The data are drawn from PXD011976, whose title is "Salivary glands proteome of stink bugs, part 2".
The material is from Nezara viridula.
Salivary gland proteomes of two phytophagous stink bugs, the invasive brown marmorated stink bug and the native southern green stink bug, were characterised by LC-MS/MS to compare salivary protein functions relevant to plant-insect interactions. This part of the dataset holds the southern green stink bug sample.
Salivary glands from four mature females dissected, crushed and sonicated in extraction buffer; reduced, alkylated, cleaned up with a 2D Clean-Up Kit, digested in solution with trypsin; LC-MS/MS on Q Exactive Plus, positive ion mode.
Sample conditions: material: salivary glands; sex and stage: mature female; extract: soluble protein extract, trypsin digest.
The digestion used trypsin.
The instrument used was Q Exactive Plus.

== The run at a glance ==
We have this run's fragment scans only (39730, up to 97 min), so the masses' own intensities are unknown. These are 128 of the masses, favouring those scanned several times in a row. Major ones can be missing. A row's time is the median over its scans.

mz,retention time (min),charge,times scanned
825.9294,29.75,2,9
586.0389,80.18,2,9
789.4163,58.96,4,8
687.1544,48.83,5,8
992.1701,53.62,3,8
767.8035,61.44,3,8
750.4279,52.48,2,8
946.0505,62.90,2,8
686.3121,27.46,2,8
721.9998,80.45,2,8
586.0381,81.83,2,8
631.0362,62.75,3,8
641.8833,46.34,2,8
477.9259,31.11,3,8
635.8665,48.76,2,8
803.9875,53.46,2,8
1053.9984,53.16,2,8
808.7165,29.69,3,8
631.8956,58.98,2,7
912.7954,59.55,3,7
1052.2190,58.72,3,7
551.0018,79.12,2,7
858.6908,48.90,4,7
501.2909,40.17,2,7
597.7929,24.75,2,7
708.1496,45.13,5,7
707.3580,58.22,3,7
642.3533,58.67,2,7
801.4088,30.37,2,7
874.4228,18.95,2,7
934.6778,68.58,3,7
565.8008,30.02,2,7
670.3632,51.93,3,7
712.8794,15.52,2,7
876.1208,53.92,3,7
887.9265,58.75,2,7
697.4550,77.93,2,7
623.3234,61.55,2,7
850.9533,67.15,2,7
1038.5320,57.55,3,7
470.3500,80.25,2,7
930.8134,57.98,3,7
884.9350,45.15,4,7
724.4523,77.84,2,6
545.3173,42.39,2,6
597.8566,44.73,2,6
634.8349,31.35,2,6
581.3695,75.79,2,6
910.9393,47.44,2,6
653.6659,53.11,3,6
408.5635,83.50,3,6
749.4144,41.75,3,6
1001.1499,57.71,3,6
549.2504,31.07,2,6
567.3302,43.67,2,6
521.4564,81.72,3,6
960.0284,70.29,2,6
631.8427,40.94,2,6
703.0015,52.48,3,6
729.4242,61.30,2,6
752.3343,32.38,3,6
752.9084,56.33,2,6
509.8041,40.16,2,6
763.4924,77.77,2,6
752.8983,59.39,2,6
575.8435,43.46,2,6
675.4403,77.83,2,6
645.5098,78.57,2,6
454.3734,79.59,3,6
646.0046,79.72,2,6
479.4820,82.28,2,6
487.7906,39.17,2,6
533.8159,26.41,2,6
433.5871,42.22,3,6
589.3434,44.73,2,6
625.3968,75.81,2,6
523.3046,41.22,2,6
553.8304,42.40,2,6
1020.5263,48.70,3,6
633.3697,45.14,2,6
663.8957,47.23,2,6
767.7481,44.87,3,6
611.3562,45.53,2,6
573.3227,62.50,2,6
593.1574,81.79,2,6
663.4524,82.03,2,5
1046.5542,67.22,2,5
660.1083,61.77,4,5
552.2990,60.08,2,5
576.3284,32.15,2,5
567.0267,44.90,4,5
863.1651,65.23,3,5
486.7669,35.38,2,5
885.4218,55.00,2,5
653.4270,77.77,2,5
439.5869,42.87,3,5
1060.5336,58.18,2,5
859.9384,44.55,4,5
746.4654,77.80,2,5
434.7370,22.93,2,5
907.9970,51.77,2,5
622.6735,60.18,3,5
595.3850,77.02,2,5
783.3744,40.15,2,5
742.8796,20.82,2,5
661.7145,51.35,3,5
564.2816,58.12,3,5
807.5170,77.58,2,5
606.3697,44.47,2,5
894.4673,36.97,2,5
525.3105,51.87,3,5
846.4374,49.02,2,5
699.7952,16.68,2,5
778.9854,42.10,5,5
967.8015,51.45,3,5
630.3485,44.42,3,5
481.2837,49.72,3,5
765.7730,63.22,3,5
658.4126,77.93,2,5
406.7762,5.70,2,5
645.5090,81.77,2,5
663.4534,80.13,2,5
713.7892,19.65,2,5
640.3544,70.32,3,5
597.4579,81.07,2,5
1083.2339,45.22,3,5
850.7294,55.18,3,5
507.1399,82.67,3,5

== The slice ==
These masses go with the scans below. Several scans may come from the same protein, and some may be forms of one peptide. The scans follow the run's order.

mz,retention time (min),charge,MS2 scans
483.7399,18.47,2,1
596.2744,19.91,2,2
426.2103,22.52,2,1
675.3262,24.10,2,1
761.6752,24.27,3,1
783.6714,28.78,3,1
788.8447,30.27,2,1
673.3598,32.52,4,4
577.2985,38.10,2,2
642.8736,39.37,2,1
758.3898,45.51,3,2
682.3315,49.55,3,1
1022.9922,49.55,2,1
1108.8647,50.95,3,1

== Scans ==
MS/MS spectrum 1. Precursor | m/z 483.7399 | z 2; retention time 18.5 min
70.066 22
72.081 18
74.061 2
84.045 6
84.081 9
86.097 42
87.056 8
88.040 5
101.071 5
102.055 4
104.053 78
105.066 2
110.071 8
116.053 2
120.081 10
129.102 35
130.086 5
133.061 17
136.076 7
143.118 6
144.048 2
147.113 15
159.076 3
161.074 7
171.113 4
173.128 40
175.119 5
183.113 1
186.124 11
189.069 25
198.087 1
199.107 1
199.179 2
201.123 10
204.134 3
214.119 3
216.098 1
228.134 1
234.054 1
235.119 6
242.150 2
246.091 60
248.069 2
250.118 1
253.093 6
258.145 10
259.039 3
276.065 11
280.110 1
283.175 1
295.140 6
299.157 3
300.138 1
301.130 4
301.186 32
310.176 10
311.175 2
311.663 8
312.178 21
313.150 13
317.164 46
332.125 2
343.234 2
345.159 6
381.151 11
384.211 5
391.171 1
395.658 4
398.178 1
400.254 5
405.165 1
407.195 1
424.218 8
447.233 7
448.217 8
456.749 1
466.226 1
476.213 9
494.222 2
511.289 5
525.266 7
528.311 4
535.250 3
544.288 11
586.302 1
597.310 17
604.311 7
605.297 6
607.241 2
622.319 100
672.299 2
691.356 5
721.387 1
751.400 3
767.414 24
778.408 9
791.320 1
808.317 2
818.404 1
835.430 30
Matched peaks: imm(P) at 70.066, imm(V) at 72.081, imm(T) at 74.061, imm(K-NH3) at 84.081, imm(N) at 87.056, imm(M) at 104.053, y1-H2O at 129.102, y1-NH3 at 130.086, imm(Y) at 136.076, y1 at 147.113, a2 at 161.074, internal PT-CO at 171.113, b2 at 189.069, internal TN-H2O at 198.087, internal PT at 199.107, internal GGV at 214.119, internal TN at 216.098, b3 at 246.091, internal PTN-H2O at 295.140, y2 at 310.176, y5++ at 311.663, internal PTN at 313.150, a4 at 317.164, b4 at 345.159, y3-NH3 at 407.195, y3 at 424.218, internal PTNY at 476.213, y4 at 525.266, y5-H2O at 604.311, y5-NH3 at 605.297, y5 at 622.319, y6 at 721.387, y7 at 778.408, y8-NH3 at 818.404, y8 at 835.430
Rank 1: MGGVPTNYK
Probability correct: 0.99
Other contenders: nothing close

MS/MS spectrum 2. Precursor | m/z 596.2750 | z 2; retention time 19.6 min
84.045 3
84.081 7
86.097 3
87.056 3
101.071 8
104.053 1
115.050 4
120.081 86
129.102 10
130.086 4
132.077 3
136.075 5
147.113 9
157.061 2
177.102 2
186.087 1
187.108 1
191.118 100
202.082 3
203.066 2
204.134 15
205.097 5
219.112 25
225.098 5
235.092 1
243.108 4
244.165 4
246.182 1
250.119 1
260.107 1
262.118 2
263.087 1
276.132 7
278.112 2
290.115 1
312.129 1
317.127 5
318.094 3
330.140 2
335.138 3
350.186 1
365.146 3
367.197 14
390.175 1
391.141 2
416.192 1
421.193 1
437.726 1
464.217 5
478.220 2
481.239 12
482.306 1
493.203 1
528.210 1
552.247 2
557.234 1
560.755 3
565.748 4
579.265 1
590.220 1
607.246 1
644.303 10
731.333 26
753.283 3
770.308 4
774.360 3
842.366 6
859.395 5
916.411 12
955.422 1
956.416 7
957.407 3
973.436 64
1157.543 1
Matched peaks: imm(Q-NH3) at 84.045, imm(K-NH3) at 84.081, imm(N) at 87.056, imm(Q) at 101.071, internal GG at 115.050, imm(F) at 120.081, y1-H2O at 129.102, y1-NH3 at 130.086, imm(Y) at 136.075, y1 at 147.113, internal FG-CO at 177.102, internal GQ at 186.087, y2-NH3 at 187.108, a2 at 191.118, y2 at 204.134, internal FG at 205.097, b2 at 219.112, internal GGQ at 243.108, internal YN-CO at 250.119, internal FGG at 262.118, b3 at 276.132, internal YN at 278.112, internal GGQS at 330.140, internal SYN at 365.146, y3 at 367.197, internal FGGQ at 390.175, y7-H2O++ at 421.193, y4-NH3 at 464.217, y9-H2O++ at 478.220, y4 at 481.239, internal QSYN at 493.203, internal SYNY at 528.210, y10-NH3++ at 552.247, y10++ at 560.755, y5 at 644.303, y6 at 731.333, y7-NH3 at 842.366, y7 at 859.395, y8 at 916.411, y9-H2O at 955.422, y9-NH3 at 956.416, y9 at 973.436
Rank 1: AFGGQSYNYGK
Probability correct: 0.99
Other contenders: nothing close

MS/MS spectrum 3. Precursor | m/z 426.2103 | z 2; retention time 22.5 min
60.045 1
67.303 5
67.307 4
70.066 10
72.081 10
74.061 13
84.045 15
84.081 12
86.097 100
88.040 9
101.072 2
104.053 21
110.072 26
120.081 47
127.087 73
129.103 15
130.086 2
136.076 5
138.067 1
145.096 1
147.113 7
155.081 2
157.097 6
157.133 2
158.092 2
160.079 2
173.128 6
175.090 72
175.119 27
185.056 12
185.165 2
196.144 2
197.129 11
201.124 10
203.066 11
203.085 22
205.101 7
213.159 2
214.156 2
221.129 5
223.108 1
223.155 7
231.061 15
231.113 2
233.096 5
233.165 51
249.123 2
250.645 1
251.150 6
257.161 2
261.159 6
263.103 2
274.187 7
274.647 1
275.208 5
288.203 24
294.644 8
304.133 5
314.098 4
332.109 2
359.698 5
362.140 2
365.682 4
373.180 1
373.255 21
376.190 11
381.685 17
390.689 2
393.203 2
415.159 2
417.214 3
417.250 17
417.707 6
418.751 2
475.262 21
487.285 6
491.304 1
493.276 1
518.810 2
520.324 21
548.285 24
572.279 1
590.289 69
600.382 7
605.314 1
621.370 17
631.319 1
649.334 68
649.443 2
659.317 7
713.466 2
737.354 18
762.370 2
Matched peaks: imm(T) at 74.061, imm(E-H2O) at 84.045, imm(L/I) at 86.097, imm(M) at 104.053, y1-NH3 at 158.092, a2 at 175.090, y1 at 175.119, b2 at 203.085, y4++ at 274.647, y2 at 288.203, b3 at 304.133, internal TME at 362.140, y6-H2O++ at 381.685, y6++ at 390.689, y3 at 417.250, y4 at 548.285, y5-H2O at 631.319, y5 at 649.334, y6-H2O at 762.370
Rank 1: AMTMEIR
Probability correct: 0.99
Other contenders: nothing close
Probable co-eluting peptide: DDTFVVR/2 at m/z 426.22, with b2 at 231.061, y2 at 274.187, b3 at 332.109, y3 at 373.255, y4 at 520.324, y5 at 621.370

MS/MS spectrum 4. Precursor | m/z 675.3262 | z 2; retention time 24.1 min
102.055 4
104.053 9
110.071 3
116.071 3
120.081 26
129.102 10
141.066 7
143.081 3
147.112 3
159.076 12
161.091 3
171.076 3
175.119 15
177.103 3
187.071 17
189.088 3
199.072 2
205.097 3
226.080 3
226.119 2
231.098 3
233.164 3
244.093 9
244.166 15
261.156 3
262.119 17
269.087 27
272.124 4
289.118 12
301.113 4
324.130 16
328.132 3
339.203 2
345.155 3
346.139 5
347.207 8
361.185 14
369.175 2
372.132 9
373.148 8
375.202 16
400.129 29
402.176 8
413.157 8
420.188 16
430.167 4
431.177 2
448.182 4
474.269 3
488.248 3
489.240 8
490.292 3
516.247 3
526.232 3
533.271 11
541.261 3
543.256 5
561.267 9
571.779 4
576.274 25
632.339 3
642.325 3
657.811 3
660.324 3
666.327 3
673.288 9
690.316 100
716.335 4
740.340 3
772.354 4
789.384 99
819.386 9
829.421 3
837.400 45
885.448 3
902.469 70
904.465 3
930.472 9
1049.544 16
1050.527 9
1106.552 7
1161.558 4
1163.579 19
Matched peaks: imm(E) at 102.055, imm(F) at 120.081, a2 at 159.076, y1 at 175.119, internal GF-CO at 177.103, b2 at 187.071, internal GF at 205.097, b3-H2O at 226.080, b3 at 244.093, internal GGF at 262.119, b4 at 301.113, y3 at 361.185, internal GGFL at 375.202, a5 at 420.188, b5-H2O at 430.167, b5 at 448.182, internal FLVN at 474.269, y4 at 489.240, a6 at 533.271, b6-H2O at 543.256, b6 at 561.267, y5 at 576.274, b7-H2O at 642.325, prec-H2O++ at 666.327, y6-NH3 at 673.288, y6 at 690.316, y7-NH3 at 772.354, y7 at 789.384, y8-NH3 at 885.448, y8 at 902.469, y9 at 1049.544, y10 at 1106.552, y11 at 1163.579
Rank 1: GEGGFLVNSQGER
Probability correct: 0.99
Other contenders: nothing close

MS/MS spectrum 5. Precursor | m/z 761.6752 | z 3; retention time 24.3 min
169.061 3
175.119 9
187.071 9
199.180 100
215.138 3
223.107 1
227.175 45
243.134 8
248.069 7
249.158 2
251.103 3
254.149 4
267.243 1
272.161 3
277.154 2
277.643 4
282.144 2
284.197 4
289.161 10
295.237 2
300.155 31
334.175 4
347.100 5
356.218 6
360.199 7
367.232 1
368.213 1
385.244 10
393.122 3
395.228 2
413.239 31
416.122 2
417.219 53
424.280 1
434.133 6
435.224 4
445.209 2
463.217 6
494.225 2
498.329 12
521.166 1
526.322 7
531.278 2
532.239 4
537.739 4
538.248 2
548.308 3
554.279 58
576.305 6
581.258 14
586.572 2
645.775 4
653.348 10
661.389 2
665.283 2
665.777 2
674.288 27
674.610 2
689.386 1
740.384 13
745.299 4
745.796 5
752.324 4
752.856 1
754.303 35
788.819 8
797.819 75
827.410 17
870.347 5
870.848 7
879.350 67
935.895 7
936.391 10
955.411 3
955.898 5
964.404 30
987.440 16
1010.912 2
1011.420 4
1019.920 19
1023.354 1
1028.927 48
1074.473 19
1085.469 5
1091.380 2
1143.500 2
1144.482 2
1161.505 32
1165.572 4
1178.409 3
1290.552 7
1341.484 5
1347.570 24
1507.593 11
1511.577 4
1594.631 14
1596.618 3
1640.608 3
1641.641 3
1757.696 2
Matched peaks: internal EG-H2O at 169.061, y1 at 175.119, internal EG at 187.071, a2 at 199.180, internal IE-CO at 215.138, internal YS-CO at 223.107, b2 at 227.175, internal IE at 243.134, internal SC[Carbamidomethyl] at 248.069, internal LY-CO at 249.158, internal YS at 251.103, internal LY at 277.154, y5++ at 277.643, internal IEG-H2O at 282.144, y2 at 289.161, internal IEG at 300.155, internal GLY at 334.175, internal C[Carbamidomethyl]GE at 347.100, b3 at 356.218, y3 at 360.199, a4 at 385.244, b4-H2O at 395.228, b4 at 413.239, y4 at 417.219, internal SC[Carbamidomethyl]GE at 434.133, internal EGLY at 463.217, y9++ at 494.225, a5 at 498.329, b5 at 526.322, y10++ at 537.739, y5 at 554.279, y11++ at 581.258, y12++ at 645.775, y6 at 653.348, a6 at 661.389, y13-H2O++ at 665.283, y13-NH3++ at 665.777, y13++ at 674.288, b6 at 689.386, y7 at 740.384, y14-H2O++ at 745.299, y14-NH3++ at 745.796, y14++ at 754.303, y15-H2O++ at 788.819, y15++ at 797.819, y8 at 827.410, y16-H2O++ at 870.347, y16-H2O++ isotope at 870.848, y16++ at 879.350, y17++ at 935.895, y17++ isotope at 936.391, y18-NH3++ at 955.898, y18++ at 964.404, y9 at 987.440, y19-H2O++ at 1019.920, y19++ at 1028.927, y10 at 1074.473, y20++ at 1085.469, y11-H2O at 1143.500, y11-NH3 at 1144.482, y11 at 1161.505, y12 at 1290.552, y13 at 1347.570, y14 at 1507.593, y15 at 1594.631, y16 at 1757.696
Rank 1: IIEGLYSC[Carbamidomethyl]GESSC[Carbamidomethyl]SSVHGANR
Probability correct: 0.99
Other contenders: nothing close

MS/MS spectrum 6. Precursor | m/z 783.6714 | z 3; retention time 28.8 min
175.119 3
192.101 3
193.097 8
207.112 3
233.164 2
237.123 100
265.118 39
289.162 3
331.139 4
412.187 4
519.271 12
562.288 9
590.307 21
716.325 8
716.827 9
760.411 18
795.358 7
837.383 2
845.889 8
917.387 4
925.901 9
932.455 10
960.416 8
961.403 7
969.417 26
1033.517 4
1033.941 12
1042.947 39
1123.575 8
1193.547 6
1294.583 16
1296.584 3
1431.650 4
Matched peaks: y1 at 175.119, a2 at 237.123, b2 at 265.118, y2 at 289.162, b3 at 412.187, y4 at 519.271, y5 at 590.307, y13++ at 716.325, y13++ isotope at 716.827, y7 at 760.411, y15++ at 795.358, y16-NH3++ at 837.383, y16++ at 845.889, y17-NH3++ at 917.387, y17++ at 925.901, y9 at 932.455, y18-H2O++ at 960.416, y18++ at 969.417, y10 at 1033.517, y19-H2O++ at 1033.941, y19++ at 1042.947, y11 at 1193.547, y12 at 1294.583, y13 at 1431.650
Rank 1: TYFSC[Carbamidomethyl]TSAHTC[Carbamidomethyl]TGDGIAMVNR
Probability correct: 0.99
Other contenders: nothing close

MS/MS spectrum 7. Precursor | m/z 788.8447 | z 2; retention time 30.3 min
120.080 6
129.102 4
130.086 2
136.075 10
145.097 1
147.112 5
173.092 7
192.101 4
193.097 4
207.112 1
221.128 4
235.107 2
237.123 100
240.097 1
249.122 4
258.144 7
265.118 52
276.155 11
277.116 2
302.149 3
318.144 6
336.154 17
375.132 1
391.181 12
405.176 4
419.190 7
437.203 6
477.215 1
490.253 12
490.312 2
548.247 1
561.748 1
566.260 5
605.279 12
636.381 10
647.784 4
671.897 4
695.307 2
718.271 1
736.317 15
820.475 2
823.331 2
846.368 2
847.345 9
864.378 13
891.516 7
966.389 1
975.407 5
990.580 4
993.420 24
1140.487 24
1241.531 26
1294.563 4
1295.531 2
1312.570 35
Matched peaks: imm(F) at 120.080, y1-H2O at 129.102, y1-NH3 at 130.086, imm(Y) at 136.075, internal AT-CO at 145.097, y1 at 147.112, internal AT at 173.092, internal YA-CO at 207.112, internal TF-CO at 221.128, internal YA at 235.107, a2 at 237.123, internal TF at 249.122, y2-H2O at 258.144, b2 at 265.118, y2 at 276.155, internal FE at 277.116, b3-H2O at 318.144, b3 at 336.154, internal QMD at 375.132, y3 at 391.181, internal FEQ at 405.176, b4-H2O at 419.190, b4 at 437.203, y4 at 490.253, y9-H2O++ at 561.748, b5-H2O at 566.260, y5 at 605.279, y11-H2O++ at 647.784, b6-H2O at 695.307, y6 at 736.317, y7-H2O at 846.368, y7-NH3 at 847.345, y7 at 864.378, y8-H2O at 975.407, y8 at 993.420, y9 at 1140.487, y10 at 1241.531, y11-H2O at 1294.563, y11-NH3 at 1295.531, y11 at 1312.570
Rank 1: TYATFEQMDVDEK
Probability correct: 0.99
Other contenders: nothing close

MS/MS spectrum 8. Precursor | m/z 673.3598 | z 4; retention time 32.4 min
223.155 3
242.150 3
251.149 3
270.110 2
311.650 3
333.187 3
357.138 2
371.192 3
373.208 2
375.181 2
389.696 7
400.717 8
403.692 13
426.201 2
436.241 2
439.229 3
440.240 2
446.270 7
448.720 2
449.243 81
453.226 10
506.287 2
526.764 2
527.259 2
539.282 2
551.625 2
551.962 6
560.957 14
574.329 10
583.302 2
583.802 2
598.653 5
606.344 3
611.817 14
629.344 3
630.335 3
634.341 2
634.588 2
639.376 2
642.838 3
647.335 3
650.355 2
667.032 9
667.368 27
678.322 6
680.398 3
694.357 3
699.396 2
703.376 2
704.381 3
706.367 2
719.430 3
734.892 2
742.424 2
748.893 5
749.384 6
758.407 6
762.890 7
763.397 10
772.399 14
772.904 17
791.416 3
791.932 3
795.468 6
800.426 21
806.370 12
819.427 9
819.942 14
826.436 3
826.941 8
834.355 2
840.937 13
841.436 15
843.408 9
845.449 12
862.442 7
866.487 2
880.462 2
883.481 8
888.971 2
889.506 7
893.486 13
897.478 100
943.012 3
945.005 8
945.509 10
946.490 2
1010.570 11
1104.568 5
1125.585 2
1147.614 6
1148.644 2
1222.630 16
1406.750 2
Matched peaks: internal LH-CO at 223.155, internal LQ at 242.150, internal LH at 251.149, internal GPD at 270.110, y3 at 333.187, internal EQL at 371.192, y7++ at 400.717, b8++ at 403.692, b5 at 426.201, y8-H2O++ at 440.240, y4 at 446.270, y8++ at 449.243, b9++ at 453.226, b10++ at 526.764, internal PEQLA at 539.282, b15+++ at 560.957, y5 at 574.329, b11++ at 583.302, b11++ isotope at 583.802, b16+++ at 598.653, y11-NH3++ at 634.341, y11++ at 642.838, b12++ at 647.335, y12++ at 699.396, y6 at 703.376, b19+++ at 706.367, b14-H2O++ at 763.397, b14++ at 772.399, b14++ isotope at 772.904, y7 at 800.426, b8 at 806.370, y14++ at 819.942, y21+++ at 826.436, b15++ at 840.937, b15++ isotope at 841.436, y22+++ at 845.449, y8-NH3 at 880.462, b16-NH3++ at 888.971, y15++ at 893.486, y8 at 897.478, y16++ at 943.012, y9 at 1010.570, y10 at 1147.614, b13 at 1406.750
Rank 1: GVGPDKDHVFLQLHHLPPEQLASR
Probability correct: 0.99
Other contenders: nothing close

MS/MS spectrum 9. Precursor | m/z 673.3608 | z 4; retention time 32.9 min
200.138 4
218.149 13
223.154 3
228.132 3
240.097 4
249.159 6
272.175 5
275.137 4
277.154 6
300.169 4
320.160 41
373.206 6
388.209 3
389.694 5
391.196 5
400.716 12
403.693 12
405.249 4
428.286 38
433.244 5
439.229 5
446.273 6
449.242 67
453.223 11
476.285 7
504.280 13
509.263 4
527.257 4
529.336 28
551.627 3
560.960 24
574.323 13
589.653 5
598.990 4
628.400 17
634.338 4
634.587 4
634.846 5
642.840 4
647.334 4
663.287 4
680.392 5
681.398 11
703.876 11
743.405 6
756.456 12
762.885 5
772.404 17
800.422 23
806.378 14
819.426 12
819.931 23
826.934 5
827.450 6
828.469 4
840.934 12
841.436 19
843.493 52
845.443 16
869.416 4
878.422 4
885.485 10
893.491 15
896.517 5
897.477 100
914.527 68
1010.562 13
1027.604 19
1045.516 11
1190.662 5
Same precursor as scan 8 and at about the same time. Recurring here: scan 8's y7, y7++, y8, y8++, y9, y11++, y15++ and y22+++.
Matched peaks: internal LHH at 388.209, y7++ at 400.716, b8++ at 403.693, y4 at 446.273, y8++ at 449.242, b9++ at 453.223, b15+++ at 560.960, y5 at 574.323, y11-NH3++ at 634.338, y11++ at 642.840, b12++ at 647.334, b13++ at 703.876, b14++ at 772.404, y7 at 800.422, b8 at 806.378, b15++ at 840.934, b15++ isotope at 841.436, y22+++ at 845.443, y15++ at 893.491, y8 at 897.477, y9 at 1010.562
Rank 1: GVGPDKDHVFLQLHHLPPEQLASR
Probability correct: 0.90
Other contenders: nothing close

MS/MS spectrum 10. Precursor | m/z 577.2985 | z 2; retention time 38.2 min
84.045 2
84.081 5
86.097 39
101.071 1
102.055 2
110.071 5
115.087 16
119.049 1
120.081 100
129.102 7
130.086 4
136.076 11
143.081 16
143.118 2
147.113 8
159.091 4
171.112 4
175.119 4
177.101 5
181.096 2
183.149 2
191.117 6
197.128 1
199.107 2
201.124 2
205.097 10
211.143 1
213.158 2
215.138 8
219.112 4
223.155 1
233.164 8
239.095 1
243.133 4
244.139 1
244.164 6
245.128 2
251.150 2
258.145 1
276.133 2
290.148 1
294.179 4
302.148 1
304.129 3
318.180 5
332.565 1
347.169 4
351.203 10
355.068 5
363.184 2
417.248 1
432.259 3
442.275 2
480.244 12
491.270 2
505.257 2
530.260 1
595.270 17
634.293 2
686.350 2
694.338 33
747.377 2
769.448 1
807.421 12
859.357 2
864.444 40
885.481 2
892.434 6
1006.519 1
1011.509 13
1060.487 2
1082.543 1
Matched peaks: imm(E-H2O) at 84.045, imm(K-NH3) at 84.081, imm(L/I) at 86.097, imm(E) at 102.055, a2 at 115.087, imm(F) at 120.081, y1-H2O at 129.102, y1-NH3 at 130.086, b2 at 143.081, internal GL-CO at 143.118, y1 at 147.113, internal GL at 171.112, internal FG-CO at 177.101, internal AF-CO at 191.117, internal FG at 205.097, internal LV at 213.158, internal AF at 219.112, internal AFG at 276.133, b3 at 290.148, y2 at 294.179, internal FGL at 318.180, b4 at 347.169, y3 at 351.203, internal FGLV at 417.248, y4 at 480.244, y5 at 595.270, y6 at 694.338, y7 at 807.421, y8 at 864.444, y9 at 1011.509, y10 at 1082.543
Rank 1: AAFGLVDEGFK
Probability correct: 0.99
Other contenders: nothing close

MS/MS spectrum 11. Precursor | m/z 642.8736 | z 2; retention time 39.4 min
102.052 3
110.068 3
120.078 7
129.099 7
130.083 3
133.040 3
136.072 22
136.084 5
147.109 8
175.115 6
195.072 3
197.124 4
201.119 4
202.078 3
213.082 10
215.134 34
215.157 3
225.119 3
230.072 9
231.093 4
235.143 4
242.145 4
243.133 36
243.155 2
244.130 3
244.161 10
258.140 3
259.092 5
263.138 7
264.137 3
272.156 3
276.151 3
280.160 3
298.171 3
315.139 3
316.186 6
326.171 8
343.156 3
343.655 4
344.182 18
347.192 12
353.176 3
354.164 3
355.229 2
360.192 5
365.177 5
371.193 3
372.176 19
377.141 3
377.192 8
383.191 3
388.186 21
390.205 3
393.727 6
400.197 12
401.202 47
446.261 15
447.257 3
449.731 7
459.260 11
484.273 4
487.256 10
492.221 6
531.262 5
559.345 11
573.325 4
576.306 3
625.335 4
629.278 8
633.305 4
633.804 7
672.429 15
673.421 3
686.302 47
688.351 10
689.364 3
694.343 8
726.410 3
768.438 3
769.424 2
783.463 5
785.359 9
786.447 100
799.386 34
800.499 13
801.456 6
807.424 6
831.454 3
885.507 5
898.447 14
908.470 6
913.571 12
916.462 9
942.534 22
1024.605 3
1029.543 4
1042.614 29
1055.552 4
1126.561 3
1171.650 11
Matched peaks: b2 at 243.133, a3 at 344.182, y3 at 347.192, b3-H2O at 354.164, internal ELQ at 371.193, b3 at 372.176, y4 at 446.261, internal ELQL at 484.273, y5 at 559.345, y6 at 672.429, b6 at 726.410, y7-NH3 at 783.463, y8 at 913.571, y9-H2O at 1024.605, y9 at 1042.614, y10 at 1171.650
Rank 1: IEELQLIVAEK
Probability correct: 0.99
Other contenders: nothing close
Probable co-eluting peptide: KDPVGGAC[Carbamidomethyl]ILDLNTDLPK/3 at m/z 642.67, with b2 at 244.130, y5 at 573.325, b8 at 785.359, b9 at 898.447, b11 at 1126.561

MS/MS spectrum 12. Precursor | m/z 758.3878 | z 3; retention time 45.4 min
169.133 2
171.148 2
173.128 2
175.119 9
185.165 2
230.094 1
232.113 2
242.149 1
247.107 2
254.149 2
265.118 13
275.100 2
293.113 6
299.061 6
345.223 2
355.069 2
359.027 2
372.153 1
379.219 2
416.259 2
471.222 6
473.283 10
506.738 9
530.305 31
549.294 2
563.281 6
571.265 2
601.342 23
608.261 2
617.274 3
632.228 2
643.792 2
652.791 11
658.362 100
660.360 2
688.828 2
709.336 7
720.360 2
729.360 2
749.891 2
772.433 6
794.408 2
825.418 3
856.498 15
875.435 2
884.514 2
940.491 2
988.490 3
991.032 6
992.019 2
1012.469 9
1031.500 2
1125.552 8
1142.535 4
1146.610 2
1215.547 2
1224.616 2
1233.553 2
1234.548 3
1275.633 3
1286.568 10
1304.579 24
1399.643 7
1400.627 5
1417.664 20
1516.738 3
Matched peaks: y1 at 175.119, internal AGL at 242.149, a2 at 265.118, b2-H2O at 275.100, b2 at 293.113, y3 at 345.223, b3-H2O at 372.153, y9++ at 379.219, y4 at 416.259, b4-H2O at 471.222, y5 at 473.283, y6 at 530.305, y7 at 601.342, b10++ at 617.274, b11-H2O++ at 643.792, b11++ at 652.791, y8 at 658.362, b12++ at 709.336, y10 at 856.498, y20++ at 991.032, b10 at 1233.553, b10 isotope at 1234.548, b11-H2O at 1286.568, b11 at 1304.579, b12-H2O at 1399.643, b12 at 1417.664, b13 at 1516.738
Rank 1: EYPVIDHTYDALVVGAGGAGLR
Probability correct: 0.99
Other contenders: nothing close

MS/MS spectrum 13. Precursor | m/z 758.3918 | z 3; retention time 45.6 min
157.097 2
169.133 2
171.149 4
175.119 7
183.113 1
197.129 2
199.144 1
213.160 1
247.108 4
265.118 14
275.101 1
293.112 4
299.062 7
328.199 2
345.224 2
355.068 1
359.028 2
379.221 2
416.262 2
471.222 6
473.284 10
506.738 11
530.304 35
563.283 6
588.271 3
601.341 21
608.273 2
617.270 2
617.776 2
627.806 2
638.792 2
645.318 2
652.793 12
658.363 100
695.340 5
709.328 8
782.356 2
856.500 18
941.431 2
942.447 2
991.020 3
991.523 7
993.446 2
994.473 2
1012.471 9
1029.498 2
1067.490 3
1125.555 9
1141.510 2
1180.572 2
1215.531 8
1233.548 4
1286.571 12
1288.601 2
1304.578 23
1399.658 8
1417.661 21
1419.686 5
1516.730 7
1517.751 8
The same precursor as scan 12 and at about the same time. The peaks in common include that scan's y4, y5, y6, y7, y8, y9++, y10 and y20++.
Matched peaks: internal VG at 157.097, internal PV-CO at 169.133, internal VV-CO at 171.149, y1 at 175.119, internal PV at 197.129, internal VV at 199.144, internal VI at 213.160, a2 at 265.118, b2-H2O at 275.101, b2 at 293.112, y3-NH3 at 328.199, y3 at 345.224, y9++ at 379.221, y4 at 416.262, b4-H2O at 471.222, y5 at 473.284, y6 at 530.304, y7 at 601.341, b10-H2O++ at 608.273, b10++ at 617.270, b10++ isotope at 617.776, b11++ at 652.793, y8 at 658.363, b12++ at 709.328, y10 at 856.500, y20++ at 991.020, b10-H2O at 1215.531, b10 at 1233.548, b11-H2O at 1286.571, b11 at 1304.578, b12-H2O at 1399.658, b12 at 1417.661, b13 at 1516.730
Rank 1: EYPVIDHTYDALVVGAGGAGLR
Probability correct: 0.99
Other contenders: nothing close

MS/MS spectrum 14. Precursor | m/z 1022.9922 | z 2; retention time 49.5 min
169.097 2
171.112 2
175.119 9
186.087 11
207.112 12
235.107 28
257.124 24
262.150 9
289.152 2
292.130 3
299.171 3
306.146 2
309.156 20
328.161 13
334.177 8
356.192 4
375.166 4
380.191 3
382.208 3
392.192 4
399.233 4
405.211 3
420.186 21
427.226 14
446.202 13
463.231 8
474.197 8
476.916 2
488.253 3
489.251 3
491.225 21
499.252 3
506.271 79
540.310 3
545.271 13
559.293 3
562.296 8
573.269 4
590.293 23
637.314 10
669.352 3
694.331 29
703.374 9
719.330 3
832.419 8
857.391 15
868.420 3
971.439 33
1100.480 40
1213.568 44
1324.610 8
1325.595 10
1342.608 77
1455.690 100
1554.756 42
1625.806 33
Matched peaks: internal AV at 171.112, y1 at 175.119, internal GQ at 186.087, a2 at 207.112, b2 at 235.107, internal AGQ at 257.124, y2 at 262.150, b3 at 292.130, internal QAV at 299.171, internal AGQA at 328.161, internal GQAV at 356.192, y3-NH3 at 392.192, b4 at 420.186, a5 at 463.231, b5-NH3 at 474.197, y4-NH3 at 489.251, b5 at 491.225, y4 at 506.271, a6 at 562.296, b6-NH3 at 573.269, b6 at 590.293, y5 at 637.314, y6 at 694.331, b7 at 703.374, b8 at 832.419, y7 at 857.391, y15-H2O++ at 868.420, y8 at 971.439, y9 at 1100.480, y10 at 1213.568, y11-H2O at 1324.610, y11-NH3 at 1325.595, y11 at 1342.608, y12 at 1455.690, y13 at 1554.756, y14 at 1625.806
Rank 1: YAGQAVIELENYGMPFSR
Probability correct: 0.99
Other contenders: nothing close

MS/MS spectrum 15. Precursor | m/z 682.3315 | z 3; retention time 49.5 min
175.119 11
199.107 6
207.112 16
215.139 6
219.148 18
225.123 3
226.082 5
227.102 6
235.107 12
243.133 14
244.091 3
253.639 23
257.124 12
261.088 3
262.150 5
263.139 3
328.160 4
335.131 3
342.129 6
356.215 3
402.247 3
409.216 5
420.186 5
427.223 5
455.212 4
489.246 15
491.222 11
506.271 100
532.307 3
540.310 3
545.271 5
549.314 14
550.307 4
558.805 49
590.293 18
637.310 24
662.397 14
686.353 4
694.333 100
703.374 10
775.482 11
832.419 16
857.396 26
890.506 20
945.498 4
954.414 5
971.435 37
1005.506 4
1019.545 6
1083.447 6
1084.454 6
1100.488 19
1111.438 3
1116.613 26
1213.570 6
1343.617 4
Same neutral mass as scan 14, in a different charge state and at about the same time. The peaks in common include that scan's y2, y4, y5, y6, y7, y8, y9 and y10.
Matched peaks: y1 at 175.119, a2 at 207.112, internal IE-CO at 215.139, internal IE-H2O at 225.123, internal EN-H2O at 226.082, b2 at 235.107, internal IE at 243.133, internal EN at 244.091, y4++ at 253.639, internal AGQ at 257.124, y2 at 262.150, internal AGQA at 328.160, internal NYG at 335.131, internal IEL at 356.215, y3 at 409.216, b4 at 420.186, y4-NH3 at 489.246, b5 at 491.222, y4 at 506.271, b6 at 590.293, y5 at 637.310, b7-NH3 at 686.353, y6 at 694.333, b7 at 703.374, b8 at 832.419, y7 at 857.396, b9 at 945.498, y8-NH3 at 954.414, y8 at 971.435, y9-NH3 at 1083.447, y9-NH3 isotope at 1084.454, y9 at 1100.488, y10 at 1213.570
Rank 1: YAGQAVIELENYGMPFSR
Probability correct: 0.99
Other contenders: nothing close

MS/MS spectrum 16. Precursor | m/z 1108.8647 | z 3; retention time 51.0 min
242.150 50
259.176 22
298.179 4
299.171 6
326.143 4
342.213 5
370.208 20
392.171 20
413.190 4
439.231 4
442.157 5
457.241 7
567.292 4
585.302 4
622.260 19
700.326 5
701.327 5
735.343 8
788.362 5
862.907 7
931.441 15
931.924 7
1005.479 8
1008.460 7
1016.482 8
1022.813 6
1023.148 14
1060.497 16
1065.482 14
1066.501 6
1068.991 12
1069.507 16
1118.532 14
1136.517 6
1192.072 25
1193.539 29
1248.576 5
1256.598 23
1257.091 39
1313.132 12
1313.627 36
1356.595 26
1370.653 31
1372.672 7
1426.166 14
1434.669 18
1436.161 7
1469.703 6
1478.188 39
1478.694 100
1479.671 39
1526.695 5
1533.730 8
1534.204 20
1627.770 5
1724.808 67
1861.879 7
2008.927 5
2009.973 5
Matched peaks: b3 at 242.150, internal GLQ at 299.171, a4 at 342.213, b4 at 370.208, y3 at 392.171, internal QFH at 413.190, b5-H2O at 439.231, b5 at 457.241, b6-H2O at 567.292, b6 at 585.302, y5 at 622.260, b7 at 700.326, y6 at 735.343, y16++ at 862.907, y17++ at 931.441, y8 at 1008.460, y19-NH3++ at 1060.497, y9 at 1065.482, y19++ at 1068.991, y20++ at 1118.532, y10 at 1136.517, y21++ at 1192.072, y11 at 1193.539, y22++ at 1256.598, y22++ isotope at 1257.091, y23++ at 1313.132, y23++ isotope at 1313.627, y12 at 1356.595, y24++ at 1370.653, y25-NH3++ at 1426.166, y25++ at 1434.669, y13 at 1469.703, y26++ at 1478.188, y26++ isotope at 1478.694, y14 at 1526.695, y15 at 1627.770, y16 at 1724.808, y17 at 1861.879, y18 at 2008.927
Rank 1: AGLQSQDLEFVQFHPTGIYGAGC[Carbamidomethyl]LITEGC[Carbamidomethyl]R
Probability correct: 0.99
Other contenders: nothing close

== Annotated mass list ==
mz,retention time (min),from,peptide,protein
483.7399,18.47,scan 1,MGGVPTNYK,"Succinate dehydrogenase [ubiquinone] flavoprotein subunit, mitochondrial (A0A9P0HTJ2)"
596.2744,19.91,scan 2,AFGGQSYNYGK,"Succinate dehydrogenase [ubiquinone] flavoprotein subunit, mitochondrial (A0A9P0HTJ2)"
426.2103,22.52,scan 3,AMTMEIR,"Succinate dehydrogenase [ubiquinone] flavoprotein subunit, mitochondrial (A0A9P0HTJ2)"
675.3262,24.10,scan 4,GEGGFLVNSQGER,"Succinate dehydrogenase [ubiquinone] flavoprotein subunit, mitochondrial (A0A9P0HTJ2)"
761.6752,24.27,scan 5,IIEGLYSC[Carbamidomethyl]GESSC[Carbamidomethyl]SSVHGANR,"Succinate dehydrogenase [ubiquinone] flavoprotein subunit, mitochondrial (A0A9P0HTJ2)"
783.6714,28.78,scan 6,TYFSC[Carbamidomethyl]TSAHTC[Carbamidomethyl]TGDGIAMVNR,"Succinate dehydrogenase [ubiquinone] flavoprotein subunit, mitochondrial (A0A9P0HTJ2)"
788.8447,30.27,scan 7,TYATFEQMDVDEK,26S proteasome regulatory subunit 8 (A0A9P0MNV3)
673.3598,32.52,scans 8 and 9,GVGPDKDHVFLQLHHLPPEQLASR,"Succinate dehydrogenase [ubiquinone] flavoprotein subunit, mitochondrial (A0A9P0HTJ2)"
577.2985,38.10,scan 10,AAFGLVDEGFK,"Succinate dehydrogenase [ubiquinone] flavoprotein subunit, mitochondrial (A0A9P0HTJ2)"
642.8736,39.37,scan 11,IEELQLIVAEK,26S proteasome regulatory subunit 8 (A0A9P0MNV3)
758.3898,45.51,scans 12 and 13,EYPVIDHTYDALVVGAGGAGLR,"Succinate dehydrogenase [ubiquinone] flavoprotein subunit, mitochondrial (A0A9P0HTJ2)"
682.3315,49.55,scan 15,YAGQAVIELENYGMPFSR,"Succinate dehydrogenase [ubiquinone] flavoprotein subunit, mitochondrial (A0A9P0HTJ2)"
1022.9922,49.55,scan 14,YAGQAVIELENYGMPFSR,"Succinate dehydrogenase [ubiquinone] flavoprotein subunit, mitochondrial (A0A9P0HTJ2)"
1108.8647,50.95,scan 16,AGLQSQDLEFVQFHPTGIYGAGC[Carbamidomethyl]LITEGC[Carbamidomethyl]R,"Succinate dehydrogenase [ubiquinone] flavoprotein subunit, mitochondrial (A0A9P0HTJ2)"

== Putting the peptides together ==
- Scans 1, 2, 3, 4, 5, 6, 8, 9, 10, 12, 13, 14, 15 and 16: 11 peptides of Succinate dehydrogenase [ubiquinone] flavoprotein subunit, mitochondrial (NEZAVI_LOCUS15166, A0A9P0HTJ2). These scans cover residues 50-82, 141-158, 168-178, 258-321, 342-348, 352-375, 406-414 and 427-447 of its 660 residues.
- Scans 7 and 11: 2 peptides of 26S proteasome regulatory subunit 8 (NEZAVI_LOCUS7130, A0A9P0MNV3). These scans cover residues 2-14 and 27-37 of its 405 residues.